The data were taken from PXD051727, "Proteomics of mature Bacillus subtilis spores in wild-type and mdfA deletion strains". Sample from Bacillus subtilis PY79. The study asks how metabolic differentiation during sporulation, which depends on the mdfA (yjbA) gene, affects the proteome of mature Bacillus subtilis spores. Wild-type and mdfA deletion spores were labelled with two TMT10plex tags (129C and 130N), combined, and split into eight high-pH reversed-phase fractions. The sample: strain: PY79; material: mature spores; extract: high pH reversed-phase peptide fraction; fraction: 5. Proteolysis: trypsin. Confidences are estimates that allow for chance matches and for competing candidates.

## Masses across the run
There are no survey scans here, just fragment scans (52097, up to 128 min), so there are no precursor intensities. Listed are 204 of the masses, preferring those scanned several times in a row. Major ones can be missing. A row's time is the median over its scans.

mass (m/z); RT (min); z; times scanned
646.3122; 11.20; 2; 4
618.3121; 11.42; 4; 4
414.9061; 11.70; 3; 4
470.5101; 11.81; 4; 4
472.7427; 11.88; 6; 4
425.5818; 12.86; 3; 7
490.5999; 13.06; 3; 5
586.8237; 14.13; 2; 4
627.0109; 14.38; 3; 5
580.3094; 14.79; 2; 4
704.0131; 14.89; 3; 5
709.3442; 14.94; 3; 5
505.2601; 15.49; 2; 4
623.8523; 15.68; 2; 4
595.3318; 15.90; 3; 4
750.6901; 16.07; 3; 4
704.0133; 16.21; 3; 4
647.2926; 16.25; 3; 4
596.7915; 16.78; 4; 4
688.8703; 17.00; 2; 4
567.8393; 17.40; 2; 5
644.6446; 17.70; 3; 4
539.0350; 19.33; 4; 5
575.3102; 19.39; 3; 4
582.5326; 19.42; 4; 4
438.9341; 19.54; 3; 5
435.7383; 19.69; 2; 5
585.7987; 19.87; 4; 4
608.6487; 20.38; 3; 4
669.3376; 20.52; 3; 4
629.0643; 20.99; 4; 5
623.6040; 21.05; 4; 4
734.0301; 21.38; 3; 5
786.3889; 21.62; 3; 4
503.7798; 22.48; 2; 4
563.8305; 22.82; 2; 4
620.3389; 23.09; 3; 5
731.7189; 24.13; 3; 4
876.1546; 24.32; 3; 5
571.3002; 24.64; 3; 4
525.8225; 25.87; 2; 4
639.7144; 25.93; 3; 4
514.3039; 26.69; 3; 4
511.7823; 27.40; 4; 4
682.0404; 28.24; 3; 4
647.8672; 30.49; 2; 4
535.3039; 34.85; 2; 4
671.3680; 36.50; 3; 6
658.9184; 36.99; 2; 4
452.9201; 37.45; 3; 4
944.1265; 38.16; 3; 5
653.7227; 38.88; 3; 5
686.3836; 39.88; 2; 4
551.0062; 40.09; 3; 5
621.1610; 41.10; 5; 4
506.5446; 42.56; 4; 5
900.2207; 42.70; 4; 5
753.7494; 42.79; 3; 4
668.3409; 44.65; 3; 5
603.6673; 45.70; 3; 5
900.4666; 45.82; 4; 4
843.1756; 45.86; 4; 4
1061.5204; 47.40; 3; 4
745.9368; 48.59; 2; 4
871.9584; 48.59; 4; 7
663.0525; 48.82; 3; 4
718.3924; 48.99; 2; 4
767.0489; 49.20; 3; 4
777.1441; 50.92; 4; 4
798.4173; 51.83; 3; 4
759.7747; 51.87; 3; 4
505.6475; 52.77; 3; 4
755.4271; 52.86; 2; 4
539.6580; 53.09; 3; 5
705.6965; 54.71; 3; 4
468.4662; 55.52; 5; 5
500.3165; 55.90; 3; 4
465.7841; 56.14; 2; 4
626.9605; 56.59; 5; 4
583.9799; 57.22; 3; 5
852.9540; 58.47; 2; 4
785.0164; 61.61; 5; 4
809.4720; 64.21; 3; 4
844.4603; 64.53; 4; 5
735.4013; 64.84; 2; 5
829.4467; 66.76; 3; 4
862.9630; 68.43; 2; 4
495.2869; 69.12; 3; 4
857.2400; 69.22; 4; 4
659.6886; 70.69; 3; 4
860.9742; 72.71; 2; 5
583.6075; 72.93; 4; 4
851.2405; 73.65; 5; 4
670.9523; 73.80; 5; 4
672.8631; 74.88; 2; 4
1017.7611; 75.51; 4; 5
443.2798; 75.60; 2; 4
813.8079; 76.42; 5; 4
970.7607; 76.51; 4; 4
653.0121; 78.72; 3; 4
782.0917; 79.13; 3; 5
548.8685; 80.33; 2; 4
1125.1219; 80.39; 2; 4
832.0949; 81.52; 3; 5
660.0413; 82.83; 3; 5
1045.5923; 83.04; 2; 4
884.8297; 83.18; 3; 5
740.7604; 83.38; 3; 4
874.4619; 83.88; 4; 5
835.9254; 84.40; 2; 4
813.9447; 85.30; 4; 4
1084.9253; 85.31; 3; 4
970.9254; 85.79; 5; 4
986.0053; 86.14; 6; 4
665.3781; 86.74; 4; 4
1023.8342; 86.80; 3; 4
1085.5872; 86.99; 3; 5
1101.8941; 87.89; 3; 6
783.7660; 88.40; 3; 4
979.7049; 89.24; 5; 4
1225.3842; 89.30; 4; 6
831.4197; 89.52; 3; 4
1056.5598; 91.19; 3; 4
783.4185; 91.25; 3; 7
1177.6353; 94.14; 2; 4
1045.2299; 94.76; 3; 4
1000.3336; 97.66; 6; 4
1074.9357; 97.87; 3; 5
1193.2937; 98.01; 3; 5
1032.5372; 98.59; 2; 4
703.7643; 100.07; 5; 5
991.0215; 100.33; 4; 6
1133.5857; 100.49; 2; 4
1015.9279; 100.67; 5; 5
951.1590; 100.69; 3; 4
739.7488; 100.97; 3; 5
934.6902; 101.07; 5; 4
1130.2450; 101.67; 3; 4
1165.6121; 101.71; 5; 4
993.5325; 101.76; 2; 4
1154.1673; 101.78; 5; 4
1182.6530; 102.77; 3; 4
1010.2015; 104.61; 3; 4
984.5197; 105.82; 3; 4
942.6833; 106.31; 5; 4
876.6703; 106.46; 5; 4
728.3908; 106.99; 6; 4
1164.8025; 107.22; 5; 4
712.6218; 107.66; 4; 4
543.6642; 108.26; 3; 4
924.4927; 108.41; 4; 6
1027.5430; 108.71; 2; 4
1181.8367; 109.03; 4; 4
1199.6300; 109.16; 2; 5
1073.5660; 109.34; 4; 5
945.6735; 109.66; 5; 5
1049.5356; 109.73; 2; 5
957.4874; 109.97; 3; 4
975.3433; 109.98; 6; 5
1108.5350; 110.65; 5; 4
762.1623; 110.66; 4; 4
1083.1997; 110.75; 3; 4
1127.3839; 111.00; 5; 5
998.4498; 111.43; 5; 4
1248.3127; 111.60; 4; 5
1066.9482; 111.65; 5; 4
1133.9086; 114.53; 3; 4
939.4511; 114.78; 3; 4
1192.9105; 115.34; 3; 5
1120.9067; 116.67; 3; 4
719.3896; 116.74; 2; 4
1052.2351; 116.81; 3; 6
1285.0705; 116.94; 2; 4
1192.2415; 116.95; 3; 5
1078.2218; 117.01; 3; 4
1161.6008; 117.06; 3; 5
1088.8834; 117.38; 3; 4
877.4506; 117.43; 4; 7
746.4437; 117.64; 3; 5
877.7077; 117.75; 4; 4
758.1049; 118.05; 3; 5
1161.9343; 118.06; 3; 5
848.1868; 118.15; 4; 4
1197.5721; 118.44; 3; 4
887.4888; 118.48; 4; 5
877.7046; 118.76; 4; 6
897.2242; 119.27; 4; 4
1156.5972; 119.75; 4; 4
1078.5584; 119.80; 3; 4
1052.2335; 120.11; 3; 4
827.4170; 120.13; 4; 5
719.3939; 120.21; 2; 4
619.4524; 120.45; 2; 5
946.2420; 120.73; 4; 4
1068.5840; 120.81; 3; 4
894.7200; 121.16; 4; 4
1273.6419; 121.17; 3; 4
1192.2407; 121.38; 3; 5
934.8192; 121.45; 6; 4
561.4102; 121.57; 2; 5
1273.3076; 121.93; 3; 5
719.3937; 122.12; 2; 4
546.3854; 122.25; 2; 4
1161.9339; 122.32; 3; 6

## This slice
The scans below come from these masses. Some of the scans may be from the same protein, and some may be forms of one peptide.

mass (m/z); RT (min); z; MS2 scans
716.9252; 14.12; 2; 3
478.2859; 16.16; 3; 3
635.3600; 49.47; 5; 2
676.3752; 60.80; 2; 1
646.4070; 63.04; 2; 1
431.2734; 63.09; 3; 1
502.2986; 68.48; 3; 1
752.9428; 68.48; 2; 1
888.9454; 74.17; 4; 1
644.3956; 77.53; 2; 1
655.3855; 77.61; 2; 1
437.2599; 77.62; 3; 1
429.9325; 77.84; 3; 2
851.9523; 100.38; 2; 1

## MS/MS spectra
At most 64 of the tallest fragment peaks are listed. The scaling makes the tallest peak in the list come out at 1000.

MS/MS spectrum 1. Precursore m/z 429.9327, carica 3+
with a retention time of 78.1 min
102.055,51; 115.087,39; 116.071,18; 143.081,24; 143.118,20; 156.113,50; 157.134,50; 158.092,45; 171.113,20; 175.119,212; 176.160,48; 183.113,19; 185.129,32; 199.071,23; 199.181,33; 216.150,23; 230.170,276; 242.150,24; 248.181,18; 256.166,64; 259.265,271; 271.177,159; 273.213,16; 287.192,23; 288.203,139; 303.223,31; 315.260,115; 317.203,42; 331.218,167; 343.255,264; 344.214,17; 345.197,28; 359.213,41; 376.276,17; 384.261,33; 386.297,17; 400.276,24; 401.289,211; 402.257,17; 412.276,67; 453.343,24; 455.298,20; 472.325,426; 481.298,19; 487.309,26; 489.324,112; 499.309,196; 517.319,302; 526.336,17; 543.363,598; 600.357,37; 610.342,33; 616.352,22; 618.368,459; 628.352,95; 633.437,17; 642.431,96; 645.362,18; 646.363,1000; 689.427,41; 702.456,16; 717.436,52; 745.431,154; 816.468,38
Peak assignments: 646.363 [b4] | 543.363 [y5] | 618.368 [a4] | 472.325 [y4] | 517.319 [b3] | 230.170 [intact tag] | 343.255 [b1] | 175.119 [y1] | 401.289 [y3] | 499.309 [b3-H2O] | 271.177 [y2-NH3] | 745.431 [b5] | 288.203 [y2] | 315.260 [a1] | 489.324 [a3] | 642.431 [y6] | 628.352 [b4-H2O] | 412.276 [b2-H2O] | 256.166 [int. AAI] | 717.436 [a5] | 102.055 [imm. E] | 157.134 [int. AI-CO] | 158.092 [y1-NH3] | 115.087 [int. AA-CO] | 816.468 [b6] | 384.261 [y3-NH3] | 185.129 [int. AI] | 143.081 [int. AA] | 242.150 [int. VAA] | 455.298 [y4-NH3] | 171.113 [int. VA] | 143.118 [int. VA-CO] | 526.336 [y5-NH3]
Hits:
1. (tmt)-LSSEVAAILR, probability 99%
Source protein: Large ribosomal subunit protein uL13 (rplM, P70974)

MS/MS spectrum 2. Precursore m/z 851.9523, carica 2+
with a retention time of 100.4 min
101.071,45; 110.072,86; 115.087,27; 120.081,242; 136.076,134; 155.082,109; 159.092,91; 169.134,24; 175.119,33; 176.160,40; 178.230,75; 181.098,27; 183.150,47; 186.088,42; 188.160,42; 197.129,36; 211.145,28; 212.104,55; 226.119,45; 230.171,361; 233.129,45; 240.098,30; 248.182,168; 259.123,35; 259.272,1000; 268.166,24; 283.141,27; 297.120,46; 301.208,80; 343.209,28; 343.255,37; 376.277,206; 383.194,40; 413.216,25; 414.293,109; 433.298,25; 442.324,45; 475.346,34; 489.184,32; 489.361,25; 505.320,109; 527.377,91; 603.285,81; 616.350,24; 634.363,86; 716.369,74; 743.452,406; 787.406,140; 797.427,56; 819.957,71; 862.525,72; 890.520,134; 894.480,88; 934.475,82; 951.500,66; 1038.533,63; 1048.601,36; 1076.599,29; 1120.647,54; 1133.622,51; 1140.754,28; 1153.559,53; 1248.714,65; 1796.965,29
Peak assignments: nothing assigned
Hits: no confident match

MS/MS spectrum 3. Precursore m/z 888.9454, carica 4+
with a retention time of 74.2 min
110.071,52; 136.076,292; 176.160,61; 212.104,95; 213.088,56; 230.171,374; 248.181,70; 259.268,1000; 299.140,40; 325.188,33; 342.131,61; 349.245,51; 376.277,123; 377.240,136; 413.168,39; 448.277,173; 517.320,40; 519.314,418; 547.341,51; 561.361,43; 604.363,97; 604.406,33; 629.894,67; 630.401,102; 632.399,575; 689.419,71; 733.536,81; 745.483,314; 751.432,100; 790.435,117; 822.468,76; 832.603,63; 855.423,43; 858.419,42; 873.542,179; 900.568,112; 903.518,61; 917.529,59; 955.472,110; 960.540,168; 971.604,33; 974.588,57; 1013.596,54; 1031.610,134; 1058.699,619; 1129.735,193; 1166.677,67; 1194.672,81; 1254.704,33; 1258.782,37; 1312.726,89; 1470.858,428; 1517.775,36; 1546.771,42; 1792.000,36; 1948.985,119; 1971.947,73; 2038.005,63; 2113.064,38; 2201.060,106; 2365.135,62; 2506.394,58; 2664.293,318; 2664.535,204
Peak assignments: nothing assigned
Hits: no peptide assigned
Seems to contain ions of: (tmt)-FALQIDSGM(ox)THVNDQSVNDSPNIAFGGNK(tmt), charge 4, m/z 888.45; its peaks: 376.277 [y1] | 448.277 [b2] | 547.341 [y3] | 561.361 [b3] | 604.363 [y4] | 689.419 [b4] | 751.432 [y5] | 822.468 [y6] | 917.529 [b6]

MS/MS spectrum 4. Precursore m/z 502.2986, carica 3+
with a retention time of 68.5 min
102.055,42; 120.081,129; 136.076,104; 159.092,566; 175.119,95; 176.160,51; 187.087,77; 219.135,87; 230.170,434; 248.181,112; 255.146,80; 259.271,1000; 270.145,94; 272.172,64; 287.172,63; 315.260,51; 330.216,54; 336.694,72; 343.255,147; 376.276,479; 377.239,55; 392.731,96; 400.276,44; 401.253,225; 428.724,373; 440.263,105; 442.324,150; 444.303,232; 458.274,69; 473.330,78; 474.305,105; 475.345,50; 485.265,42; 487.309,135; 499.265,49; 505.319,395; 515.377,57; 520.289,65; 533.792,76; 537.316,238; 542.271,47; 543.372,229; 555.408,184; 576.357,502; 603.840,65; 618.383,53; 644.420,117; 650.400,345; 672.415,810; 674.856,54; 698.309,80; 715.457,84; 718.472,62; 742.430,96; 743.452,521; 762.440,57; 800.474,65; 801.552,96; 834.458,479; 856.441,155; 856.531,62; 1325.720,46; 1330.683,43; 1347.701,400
Peak assignments: 672.415 [b4] | 159.092 [imm. W] | 743.452 [b5] | 576.357 [y3] | 376.276 [y1] | 230.170 [intact tag] | 505.319 [y2] | 444.303 [b2] | 543.372 [b3] | 343.255 [b1] | 487.309 [y2-H2O] | 644.420 [a4] | 715.457 [a5] | 515.377 [a3] | 762.440 [y4] | 315.260 [a1] | 102.055 [imm. E]
Hits:
1. (tmt)-LTVEAWAEK(tmt), probability 99%
Source protein: Maltose-6'-phosphate glucosidase (glvA, P54716)

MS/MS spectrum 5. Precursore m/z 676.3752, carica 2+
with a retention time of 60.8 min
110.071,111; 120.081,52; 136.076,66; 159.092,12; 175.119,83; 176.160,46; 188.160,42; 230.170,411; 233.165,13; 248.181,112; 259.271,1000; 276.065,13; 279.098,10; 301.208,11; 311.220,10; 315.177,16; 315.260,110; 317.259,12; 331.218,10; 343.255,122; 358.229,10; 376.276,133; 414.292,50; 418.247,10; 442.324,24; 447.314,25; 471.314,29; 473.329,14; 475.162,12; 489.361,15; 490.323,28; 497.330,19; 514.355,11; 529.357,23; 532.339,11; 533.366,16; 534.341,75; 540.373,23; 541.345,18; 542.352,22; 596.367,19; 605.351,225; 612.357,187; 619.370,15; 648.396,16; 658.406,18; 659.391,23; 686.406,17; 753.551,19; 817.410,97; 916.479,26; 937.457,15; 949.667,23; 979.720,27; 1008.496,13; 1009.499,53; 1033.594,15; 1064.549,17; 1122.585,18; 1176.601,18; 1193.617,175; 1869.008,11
Peak assignments: 230.170 [intact tag] | 343.255 [b1] | 315.260 [a1] | 817.410 [b6] | 175.119 [y1] | 534.341 [y4] | 1009.499 [y9 isotope] | 120.081 [imm. F] | 414.292 [b2] | 471.314 [b3] | 916.479 [b7] | 542.352 [b4] | 937.457 [y8] | 1008.496 [y9] | 514.355 [a4] | 418.247 [y3-NH3]
Hits:
1. (tmt)-IAGAC(cam)DVFIR with an M+1 precursor, probability 99%
Source protein: Maltose-6'-phosphate glucosidase (glvA, P54716)

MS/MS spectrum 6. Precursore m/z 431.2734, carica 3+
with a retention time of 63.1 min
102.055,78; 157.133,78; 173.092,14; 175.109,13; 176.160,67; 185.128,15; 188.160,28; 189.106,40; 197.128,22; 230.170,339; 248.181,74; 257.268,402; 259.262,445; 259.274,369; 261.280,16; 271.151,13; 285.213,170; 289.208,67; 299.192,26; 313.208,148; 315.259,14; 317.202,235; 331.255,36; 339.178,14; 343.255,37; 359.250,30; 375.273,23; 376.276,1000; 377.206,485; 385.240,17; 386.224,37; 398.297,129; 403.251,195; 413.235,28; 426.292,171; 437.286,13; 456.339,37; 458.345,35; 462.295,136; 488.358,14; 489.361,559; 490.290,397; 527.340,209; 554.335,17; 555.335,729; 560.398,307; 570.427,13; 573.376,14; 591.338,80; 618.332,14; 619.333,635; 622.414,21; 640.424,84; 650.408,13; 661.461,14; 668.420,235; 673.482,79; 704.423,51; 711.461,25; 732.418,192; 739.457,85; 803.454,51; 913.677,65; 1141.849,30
Peak assignments: 376.276 [y1] | 555.335 [b3-CH4SO] | 619.333 [b3] | 489.361 [y2] | 377.206 [b1] | 490.290 [b2] | 230.170 [intact tag] | 560.398 [y3] | 668.420 [b4-CH4SO] | 732.418 [b4] | 426.292 [b2-CH4SO] | 462.295 [a2] | 739.457 [b5-CH4SO] | 591.338 [a3] | 673.482 [y4] | 102.055 [imm. E] | 157.133 [int. LA-CO] | 704.423 [a4] | 803.454 [b5] | 359.250 [y1-NH3] | 185.128 [int. LA]
Hits:
1. (tmt)-M(ox)LELAIK(tmt), probability 99%
Source protein: Large ribosomal subunit protein uL13 (rplM, P70974)

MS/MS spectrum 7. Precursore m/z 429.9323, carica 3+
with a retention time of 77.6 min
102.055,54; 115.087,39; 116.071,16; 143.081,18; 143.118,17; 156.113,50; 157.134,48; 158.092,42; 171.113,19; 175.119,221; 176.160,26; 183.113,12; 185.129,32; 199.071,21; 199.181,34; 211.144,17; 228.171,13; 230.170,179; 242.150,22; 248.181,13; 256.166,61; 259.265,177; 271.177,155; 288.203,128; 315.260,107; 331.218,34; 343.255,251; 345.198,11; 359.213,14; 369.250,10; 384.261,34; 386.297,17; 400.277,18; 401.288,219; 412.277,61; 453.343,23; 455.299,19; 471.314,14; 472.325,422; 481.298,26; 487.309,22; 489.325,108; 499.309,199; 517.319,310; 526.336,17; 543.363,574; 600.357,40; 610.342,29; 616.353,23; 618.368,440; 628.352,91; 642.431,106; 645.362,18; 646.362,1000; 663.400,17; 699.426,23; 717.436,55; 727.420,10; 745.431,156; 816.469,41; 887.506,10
Same precursor as scan 1. The peaks in common include that scan's b5, b6, y1, y2, y3, y4, y5 and y6.
Peak assignments: 646.362 [b4] | 543.363 [y5] | 618.368 [a4] | 472.325 [y4] | 517.319 [b3] | 343.255 [b1] | 175.119 [y1] | 401.288 [y3] | 499.309 [b3-H2O] | 230.170 [intact tag] | 745.431 [b5] | 271.177 [y2-NH3] | 288.203 [y2] | 489.325 [a3] | 315.260 [a1] | 642.431 [y6] | 628.352 [b4-H2O] | 412.277 [b2-H2O] | 256.166 [int. AAI] | 717.436 [a5] | 102.055 [imm. E] | 157.134 [int. AI-CO] | 158.092 [y1-NH3] | 816.469 [b6] | 115.087 [int. AA-CO] | 384.261 [y3-NH3] | 185.129 [int. AI] | 242.150 [int. VAA] | 455.299 [y4-NH3] | 171.113 [int. VA] | 143.081 [int. AA] | 143.118 [int. VA-CO] | 526.336 [y5-NH3] | 369.250 [int. AAIL] | 887.506 [b7] | 727.420 [b5-H2O]
Hits:
1. (tmt)-LSSEVAAILR, probability 99%
Source protein: Large ribosomal subunit protein uL13 (rplM, P70974)

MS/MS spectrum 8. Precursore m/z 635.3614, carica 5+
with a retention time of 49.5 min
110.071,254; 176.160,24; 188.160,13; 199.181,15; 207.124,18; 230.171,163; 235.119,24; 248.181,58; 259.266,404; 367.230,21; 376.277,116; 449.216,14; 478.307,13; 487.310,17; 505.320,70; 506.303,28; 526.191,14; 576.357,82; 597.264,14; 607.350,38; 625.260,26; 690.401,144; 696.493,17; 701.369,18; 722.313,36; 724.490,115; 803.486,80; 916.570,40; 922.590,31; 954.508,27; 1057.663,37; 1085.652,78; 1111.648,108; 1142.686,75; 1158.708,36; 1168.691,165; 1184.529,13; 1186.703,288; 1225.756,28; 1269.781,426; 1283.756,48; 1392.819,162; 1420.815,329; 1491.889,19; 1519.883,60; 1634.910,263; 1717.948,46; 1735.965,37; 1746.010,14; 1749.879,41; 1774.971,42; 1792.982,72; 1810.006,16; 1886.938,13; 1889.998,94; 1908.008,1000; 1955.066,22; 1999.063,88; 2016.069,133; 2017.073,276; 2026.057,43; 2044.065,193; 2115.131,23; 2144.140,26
Peak assignments: 1908.008 [b13] | 1420.815 [b8] | 1186.703 [b6] | 1634.910 [b10] | 110.071 [imm. H] | 1168.691 [b6-H2O] | 230.171 [intact tag] | 1392.819 [a8] | 690.401 [y4] | 376.277 [y1] | 724.490 [b2] | 576.357 [y3] | 803.486 [y5] | 1085.652 [b5] | 1792.982 [b12] | 505.320 [y2] | 1519.883 [b9] | 1283.756 [b7] | 1717.948 [b11-H2O] | 1774.971 [b12-H2O] | 916.570 [y6] | 1057.663 [a5] | 1735.965 [b11] | 1158.708 [a6] | 922.590 [b4] | 954.508 [b13^2] | 2144.140 [b15] | 235.119 [int. PH] | 367.230 [b1] | 1491.889 [a9] | 207.124 [int. PH-CO] | 487.310 [y2-H2O] | 696.493 [a2] | 449.216 [int. PHVD]
Hits:
1. (tmt)-HK(tmt)PTYTPHVDTGDHVIIINAEK(tmt), probability 99%
Source protein: Large ribosomal subunit protein uL13 (rplM, P70974)

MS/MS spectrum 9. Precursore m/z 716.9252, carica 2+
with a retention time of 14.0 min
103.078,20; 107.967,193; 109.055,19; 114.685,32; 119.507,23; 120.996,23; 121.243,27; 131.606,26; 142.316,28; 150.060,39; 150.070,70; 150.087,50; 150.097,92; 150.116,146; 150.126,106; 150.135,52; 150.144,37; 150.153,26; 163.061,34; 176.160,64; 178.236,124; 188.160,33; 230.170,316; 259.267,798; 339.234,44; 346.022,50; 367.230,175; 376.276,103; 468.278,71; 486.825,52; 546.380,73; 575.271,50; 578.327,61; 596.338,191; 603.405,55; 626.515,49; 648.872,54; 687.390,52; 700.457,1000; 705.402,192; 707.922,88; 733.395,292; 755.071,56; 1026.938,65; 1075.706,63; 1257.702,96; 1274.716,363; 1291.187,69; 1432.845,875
Peak assignments: 700.457 [y5] | 1432.845 [p] | 230.170 [intact tag] | 733.395 [b4] | 705.402 [a4] | 596.338 [b3] | 367.230 [b1] | 376.276 [y1] | 707.922 [p-H2O^2] | 546.380 [y3] | 468.278 [b2] | 578.327 [b3-H2O] | 603.405 [y4] | 339.234 [a1]
Hits:
1. (tmt)-HTQHPGGLK(tmt), probability 99%
Source protein: Large ribosomal subunit protein uL13 (rplM, P70974)

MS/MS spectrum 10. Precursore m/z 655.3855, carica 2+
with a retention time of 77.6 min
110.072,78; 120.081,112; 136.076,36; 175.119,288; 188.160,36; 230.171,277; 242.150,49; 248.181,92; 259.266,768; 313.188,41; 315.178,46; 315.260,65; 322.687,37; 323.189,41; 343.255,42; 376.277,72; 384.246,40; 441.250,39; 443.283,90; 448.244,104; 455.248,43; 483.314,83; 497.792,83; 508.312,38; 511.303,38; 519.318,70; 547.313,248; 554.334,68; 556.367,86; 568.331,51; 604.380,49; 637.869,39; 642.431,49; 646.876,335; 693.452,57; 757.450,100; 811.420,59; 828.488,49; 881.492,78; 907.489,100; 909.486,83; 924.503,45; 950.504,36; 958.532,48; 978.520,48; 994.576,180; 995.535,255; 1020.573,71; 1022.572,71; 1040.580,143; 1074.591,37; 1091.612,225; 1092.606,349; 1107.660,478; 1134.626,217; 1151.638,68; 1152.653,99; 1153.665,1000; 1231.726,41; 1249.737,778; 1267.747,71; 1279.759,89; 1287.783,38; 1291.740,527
Peak assignments: 646.876 [p-NH3^2] | 175.119 [y1] | 230.171 [intact tag] | 994.576 [a8] | 909.486 [b7] | 881.492 [a7] | 1022.572 [b8] | 315.260 [a1] | 642.431 [y6] | 343.255 [b1]
Hits:
1. (tmt)-LSSEVAAILR and a sodium ion in place of a proton (+21.982 Da), position not fixed by the fragments, probability 40%
2. another sequence or form, probability 60%
Source protein: Large ribosomal subunit protein uL13 (rplM, P70974), if the peptide is right

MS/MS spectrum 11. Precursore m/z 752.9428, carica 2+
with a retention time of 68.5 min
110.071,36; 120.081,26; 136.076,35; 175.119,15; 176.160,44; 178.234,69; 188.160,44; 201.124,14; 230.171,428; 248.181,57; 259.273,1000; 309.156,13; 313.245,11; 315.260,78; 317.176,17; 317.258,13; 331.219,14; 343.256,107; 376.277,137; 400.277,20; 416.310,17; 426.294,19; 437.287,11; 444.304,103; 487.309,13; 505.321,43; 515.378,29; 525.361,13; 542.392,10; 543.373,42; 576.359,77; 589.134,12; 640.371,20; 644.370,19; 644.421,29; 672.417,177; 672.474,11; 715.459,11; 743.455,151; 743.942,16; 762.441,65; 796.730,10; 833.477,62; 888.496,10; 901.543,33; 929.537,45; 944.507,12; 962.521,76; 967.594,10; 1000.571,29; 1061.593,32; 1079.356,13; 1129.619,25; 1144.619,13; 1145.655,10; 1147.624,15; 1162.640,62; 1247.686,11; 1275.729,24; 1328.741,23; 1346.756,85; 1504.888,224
The same neutral mass as scan 4, in a different charge state and at about the same time. Recurring here: that scan's b2, b3, b4, b5, y1, y2, y3 and y4.
Peak assignments: 230.171 [intact tag] | 1504.888 [p] | 672.417 [b4] | 743.455 [b5] | 376.277 [y1] | 343.256 [b1] | 444.304 [b2] | 315.260 [a1] | 576.359 [y3] | 962.521 [y6] | 762.441 [y4] | 1162.640 [y8] | 833.477 [y5] | 929.537 [b6] | 505.321 [y2] | 543.373 [b3] | 901.543 [a6] | 1061.593 [y7] | 515.378 [a3] | 644.421 [a4] | 1000.571 [b7] | 1129.619 [b8] | 426.294 [b2-H2O] | 416.310 [a2] | 743.942 [p-H2O^2] | 525.361 [b3-H2O] | 1144.619 [y8-H2O] | 487.309 [y2-H2O] | 944.507 [y6-H2O] | 715.459 [a5]
Hits:
1. (tmt)-LTVEAWAEK(tmt), probability 99%
Source protein: Maltose-6'-phosphate glucosidase (glvA, P54716)

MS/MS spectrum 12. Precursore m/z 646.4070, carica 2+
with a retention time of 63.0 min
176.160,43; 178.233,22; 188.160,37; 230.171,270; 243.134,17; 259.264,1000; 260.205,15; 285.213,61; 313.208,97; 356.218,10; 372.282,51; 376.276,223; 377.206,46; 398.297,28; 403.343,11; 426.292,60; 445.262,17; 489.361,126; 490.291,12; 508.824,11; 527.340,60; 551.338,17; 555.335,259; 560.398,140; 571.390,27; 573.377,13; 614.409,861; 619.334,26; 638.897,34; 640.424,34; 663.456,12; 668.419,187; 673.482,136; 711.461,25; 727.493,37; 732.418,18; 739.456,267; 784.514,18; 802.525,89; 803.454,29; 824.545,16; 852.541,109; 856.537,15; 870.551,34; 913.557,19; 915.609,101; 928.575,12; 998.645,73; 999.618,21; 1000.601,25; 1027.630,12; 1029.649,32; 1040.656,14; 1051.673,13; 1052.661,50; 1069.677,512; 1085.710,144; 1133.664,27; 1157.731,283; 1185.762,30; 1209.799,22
The same neutral mass as scan 6, in a different charge state and at about the same time. Shared peaks include scan 6's b2, b3, b4, b5, y1, y2, y3 and y4.
Peak assignments: 614.409 [p-CH4SO^2] | 230.171 [intact tag] | 739.456 [b5-CH4SO] | 555.335 [b3-CH4SO] | 376.276 [y1] | 668.419 [b4-CH4SO] | 560.398 [y3] | 673.482 [y4] | 489.361 [y2] | 852.541 [b6-CH4SO] | 915.609 [y6] | 802.525 [y5] | 426.292 [b2-CH4SO] | 377.206 [b1] | 803.454 [b5] | 619.334 [b3] | 732.418 [b4] | 784.514 [y5-H2O] | 490.291 [b2]
Hits:
1. (tmt)-M(ox)LELAIK(tmt), probability 99%
Source protein: Large ribosomal subunit protein uL13 (rplM, P70974)

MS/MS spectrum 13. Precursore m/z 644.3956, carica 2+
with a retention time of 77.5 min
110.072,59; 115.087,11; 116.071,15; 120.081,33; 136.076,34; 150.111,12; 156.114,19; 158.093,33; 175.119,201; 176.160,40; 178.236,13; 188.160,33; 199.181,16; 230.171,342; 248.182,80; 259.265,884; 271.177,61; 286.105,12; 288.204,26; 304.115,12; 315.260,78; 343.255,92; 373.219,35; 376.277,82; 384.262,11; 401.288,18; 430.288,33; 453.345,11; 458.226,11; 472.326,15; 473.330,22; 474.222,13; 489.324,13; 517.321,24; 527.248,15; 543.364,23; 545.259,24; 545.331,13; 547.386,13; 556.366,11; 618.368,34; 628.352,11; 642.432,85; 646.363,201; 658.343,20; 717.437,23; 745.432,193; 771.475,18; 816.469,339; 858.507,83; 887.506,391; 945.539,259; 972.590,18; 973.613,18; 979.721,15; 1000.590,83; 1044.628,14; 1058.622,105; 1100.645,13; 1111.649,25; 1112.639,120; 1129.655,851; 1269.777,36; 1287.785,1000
The same neutral mass as scan 1, at another charge. Shared peaks include that scan's b5, b6, y1, y2, y3, y4, y5 and y6.
Peak assignments: 1287.785 [p] | 887.506 [b7] | 230.171 [intact tag] | 816.469 [b6] | 945.539 [y9] | 646.363 [b4] | 175.119 [y1] | 745.432 [b5] | 343.255 [b1] | 642.432 [y6] | 858.507 [y8] | 1000.590 [b8] | 315.260 [a1] | 271.177 [y2-NH3] | 618.368 [a4] | 158.093 [y1-NH3] | 430.288 [b2] | 288.204 [y2] | 517.321 [b3] | 543.364 [y5] | 717.437 [a5] | 972.590 [a8] | 401.288 [y3] | 771.475 [y7] | 472.326 [y4] | 489.324 [a3] | 304.115 [int. SSE] | 286.105 [int. SSE-H2O] | 384.262 [y3-NH3] | 628.352 [b4-H2O]
Hits:
1. (tmt)-LSSEVAAILR, probability 99%
Source protein: Large ribosomal subunit protein uL13 (rplM, P70974)

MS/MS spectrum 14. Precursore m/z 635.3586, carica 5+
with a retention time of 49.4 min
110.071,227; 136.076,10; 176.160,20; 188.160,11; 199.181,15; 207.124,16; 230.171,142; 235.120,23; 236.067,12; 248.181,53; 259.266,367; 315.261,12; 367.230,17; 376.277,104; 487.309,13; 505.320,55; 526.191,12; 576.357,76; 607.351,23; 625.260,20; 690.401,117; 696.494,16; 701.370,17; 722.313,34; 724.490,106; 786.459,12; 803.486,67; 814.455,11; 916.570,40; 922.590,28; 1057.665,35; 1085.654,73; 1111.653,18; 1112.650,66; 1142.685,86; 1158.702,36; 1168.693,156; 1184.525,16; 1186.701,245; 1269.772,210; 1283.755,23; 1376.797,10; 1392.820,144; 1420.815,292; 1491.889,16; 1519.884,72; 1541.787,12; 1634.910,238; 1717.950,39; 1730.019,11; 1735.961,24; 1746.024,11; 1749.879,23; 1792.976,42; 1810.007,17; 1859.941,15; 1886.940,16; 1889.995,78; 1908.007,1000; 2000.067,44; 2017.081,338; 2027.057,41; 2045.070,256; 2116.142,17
Same precursor as scan 8 and at about the same time. Recurring here: scan 8's b12, b13, y1, y2, y3, y4, y5 and y6.
Peak assignments: 1908.007 [b13] | 2017.081 [a14] | 1420.815 [b8] | 2045.070 [b14] | 1186.701 [b6] | 1634.910 [b10] | 110.071 [imm. H] | 1168.693 [b6-H2O] | 1392.820 [a8] | 230.171 [intact tag] | 690.401 [y4] | 724.490 [b2] | 376.277 [y1] | 576.357 [y3] | 1085.654 [b5] | 1519.884 [b9] | 803.486 [y5] | 505.320 [y2] | 1792.976 [b12] | 2027.057 [b14-H2O] | 916.570 [y6] | 1717.950 [b11-H2O] | 1158.702 [a6] | 1057.665 [a5] | 922.590 [b4] | 1735.961 [b11] | 1283.755 [b7] | 235.120 [int. PH] | 367.230 [b1] | 696.494 [a2] | 1491.889 [a9] | 207.124 [int. PH-CO] | 487.309 [y2-H2O] | 786.459 [y5-NH3] | 136.076 [imm. Y]
Hits:
1. (tmt)-HK(tmt)PTYTPHVDTGDHVIIINAEK(tmt), probability 99%
Source protein: Large ribosomal subunit protein uL13 (rplM, P70974)

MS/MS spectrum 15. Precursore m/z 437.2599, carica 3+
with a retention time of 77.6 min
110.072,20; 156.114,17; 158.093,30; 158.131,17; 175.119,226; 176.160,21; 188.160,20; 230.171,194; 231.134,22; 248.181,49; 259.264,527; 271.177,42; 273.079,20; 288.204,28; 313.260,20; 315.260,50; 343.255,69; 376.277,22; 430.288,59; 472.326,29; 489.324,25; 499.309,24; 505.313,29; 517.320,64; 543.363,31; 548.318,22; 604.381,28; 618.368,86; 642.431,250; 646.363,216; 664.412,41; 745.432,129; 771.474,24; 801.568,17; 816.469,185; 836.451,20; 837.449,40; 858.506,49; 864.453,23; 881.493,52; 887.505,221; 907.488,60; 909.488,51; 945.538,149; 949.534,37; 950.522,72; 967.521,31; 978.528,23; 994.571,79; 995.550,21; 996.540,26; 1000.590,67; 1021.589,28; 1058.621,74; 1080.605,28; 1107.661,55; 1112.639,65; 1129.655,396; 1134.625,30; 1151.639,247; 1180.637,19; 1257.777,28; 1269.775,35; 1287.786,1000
Compared with scan 13, the neutral mass is about 21.98 Da heavier. Recurring here: that scan's b1, b2, b3, y1, y2, y4, y5 and y6. Shifted by that mass: that scan's b7 to 909.488, y9 to 967.521.
Peak assignments: 642.431 [y6] | 175.119 [y1] | 230.171 [intact tag] | 343.255 [b1] | 517.320 [b3] | 430.288 [b2] | 881.493 [a7] | 909.488 [b7] | 315.260 [a1] | 271.177 [y2-NH3] | 543.363 [y5] | 967.521 [y9] | 158.093 [y1-NH3] | 472.326 [y4] | 288.204 [y2] | 489.324 [a3] | 499.309 [b3-H2O]
Hits:
1. (tmt)-LSSEVAAILR with a sodium ion in place of a proton (+21.982 Da); the site is not settled, probability 90%
Source protein: Large ribosomal subunit protein uL13 (rplM, P70974)

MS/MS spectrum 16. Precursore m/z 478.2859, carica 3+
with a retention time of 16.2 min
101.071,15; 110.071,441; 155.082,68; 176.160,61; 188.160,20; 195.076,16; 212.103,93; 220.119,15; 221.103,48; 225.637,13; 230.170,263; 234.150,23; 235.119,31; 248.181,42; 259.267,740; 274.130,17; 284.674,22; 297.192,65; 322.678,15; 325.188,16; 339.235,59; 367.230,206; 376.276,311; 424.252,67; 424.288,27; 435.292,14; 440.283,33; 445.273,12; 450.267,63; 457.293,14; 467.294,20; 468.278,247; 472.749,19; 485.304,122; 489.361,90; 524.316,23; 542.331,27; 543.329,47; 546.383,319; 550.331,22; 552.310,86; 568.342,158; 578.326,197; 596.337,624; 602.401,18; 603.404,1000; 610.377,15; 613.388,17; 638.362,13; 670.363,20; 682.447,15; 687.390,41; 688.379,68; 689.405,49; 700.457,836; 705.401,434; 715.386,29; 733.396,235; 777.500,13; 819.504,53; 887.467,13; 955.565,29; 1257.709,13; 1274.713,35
The same neutral mass as scan 9, in a different charge state, but 2 min later. Recurring here: that scan's b1, b2, b3, b4, y1, y3, y4 and y5.
Peak assignments: 603.404 [y4] | 700.457 [y5] | 596.337 [b3] | 110.071 [imm. H] | 705.401 [a4] | 546.383 [y3] | 376.276 [y1] | 230.170 [intact tag] | 468.278 [b2] | 733.396 [b4] | 367.230 [b1] | 578.326 [b3-H2O] | 568.342 [a3] | 212.103 [int. PGG] | 489.361 [y2] | 155.082 [int. PG] | 450.267 [b2-H2O] | 339.235 [a1] | 440.283 [a2] | 235.119 [int. HP] | 715.386 [b4-H2O] | 472.749 [b7^2] | 325.188 [int. PGGL] | 101.071 [imm. Q] | 887.467 [b6] | 225.637 [b2-H2O^2]
Hits:
1. (tmt)-HTQHPGGLK(tmt), probability 99%
Source protein: Large ribosomal subunit protein uL13 (rplM, P70974)

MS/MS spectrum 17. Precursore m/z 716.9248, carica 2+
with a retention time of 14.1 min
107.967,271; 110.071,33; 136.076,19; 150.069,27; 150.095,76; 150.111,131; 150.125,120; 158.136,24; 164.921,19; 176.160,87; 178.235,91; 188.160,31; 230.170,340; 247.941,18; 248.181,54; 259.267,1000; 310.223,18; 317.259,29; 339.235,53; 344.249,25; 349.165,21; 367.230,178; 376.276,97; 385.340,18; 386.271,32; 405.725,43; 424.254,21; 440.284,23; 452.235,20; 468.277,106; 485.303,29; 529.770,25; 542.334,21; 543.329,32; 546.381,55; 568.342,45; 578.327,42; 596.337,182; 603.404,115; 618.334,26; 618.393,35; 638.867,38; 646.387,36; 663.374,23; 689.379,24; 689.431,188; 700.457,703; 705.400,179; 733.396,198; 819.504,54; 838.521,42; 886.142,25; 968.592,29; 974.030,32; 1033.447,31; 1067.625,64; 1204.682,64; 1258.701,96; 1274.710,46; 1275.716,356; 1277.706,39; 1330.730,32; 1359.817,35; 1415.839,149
The same precursor as scan 9 and at about the same time. The peaks in common include scan 9's b1, b2, b3, b4, y1, y3, y4 and y5.
Peak assignments: 700.457 [y5] | 230.170 [intact tag] | 733.396 [b4] | 596.337 [b3] | 705.400 [a4] | 367.230 [b1] | 603.404 [y4] | 468.277 [b2] | 376.276 [y1] | 546.381 [y3] | 339.235 [a1] | 568.342 [a3] | 578.327 [b3-H2O] | 110.071 [imm. H] | 440.284 [a2] | 349.165 [int. HPGG]
Hits:
1. (tmt)-HTQHPGGLK(tmt), probability 99%
Source protein: Large ribosomal subunit protein uL13 (rplM, P70974)

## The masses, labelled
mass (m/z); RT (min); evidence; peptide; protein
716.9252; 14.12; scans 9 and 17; (tmt)-HTQHPGGLK(tmt); rplM
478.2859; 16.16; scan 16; (tmt)-HTQHPGGLK(tmt); rplM
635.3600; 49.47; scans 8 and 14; (tmt)-HK(tmt)PTYTPHVDTGDHVIIINAEK(tmt); rplM
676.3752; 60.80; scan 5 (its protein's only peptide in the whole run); (tmt)-IAGAC(cam)DVFIR with an M+1 precursor; glvA (rests on one peptide)
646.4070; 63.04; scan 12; (tmt)-M(ox)LELAIK(tmt); rplM
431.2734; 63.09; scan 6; (tmt)-M(ox)LELAIK(tmt); rplM
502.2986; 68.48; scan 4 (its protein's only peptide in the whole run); (tmt)-LTVEAWAEK(tmt); glvA (rests on one peptide)
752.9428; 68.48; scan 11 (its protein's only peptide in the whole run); (tmt)-LTVEAWAEK(tmt); glvA (rests on one peptide)
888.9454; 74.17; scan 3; unassigned; -
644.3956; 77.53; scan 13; (tmt)-LSSEVAAILR; rplM
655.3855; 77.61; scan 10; (tmt)-LSSEVAAILR plus a sodium ion in place of a proton (+21.982 Da), site not determined (only a guess); rplM, if the peptide is right
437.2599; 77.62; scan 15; (tmt)-LSSEVAAILR plus a sodium ion in place of a proton (+21.982 Da), site not determined; rplM
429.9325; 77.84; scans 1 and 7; (tmt)-LSSEVAAILR; rplM
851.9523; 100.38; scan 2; unassigned; -

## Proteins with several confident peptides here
- Scans 1, 6, 7, 8, 9, 12, 13, 14, 15, 16 and 17: 4 peptides of Large ribosomal subunit protein uL13 (rplM, P70974). These scans cover residues 29-38, 41-62, 78-86 and 101-107 of its 145 residues. Scan 10 may belong here too.
- Scans 4, 5 and 11: 2 peptides of Maltose-6'-phosphate glucosidase (glvA, P54716). These scans cover residues 50-59 and 394-402 of its 449 residues.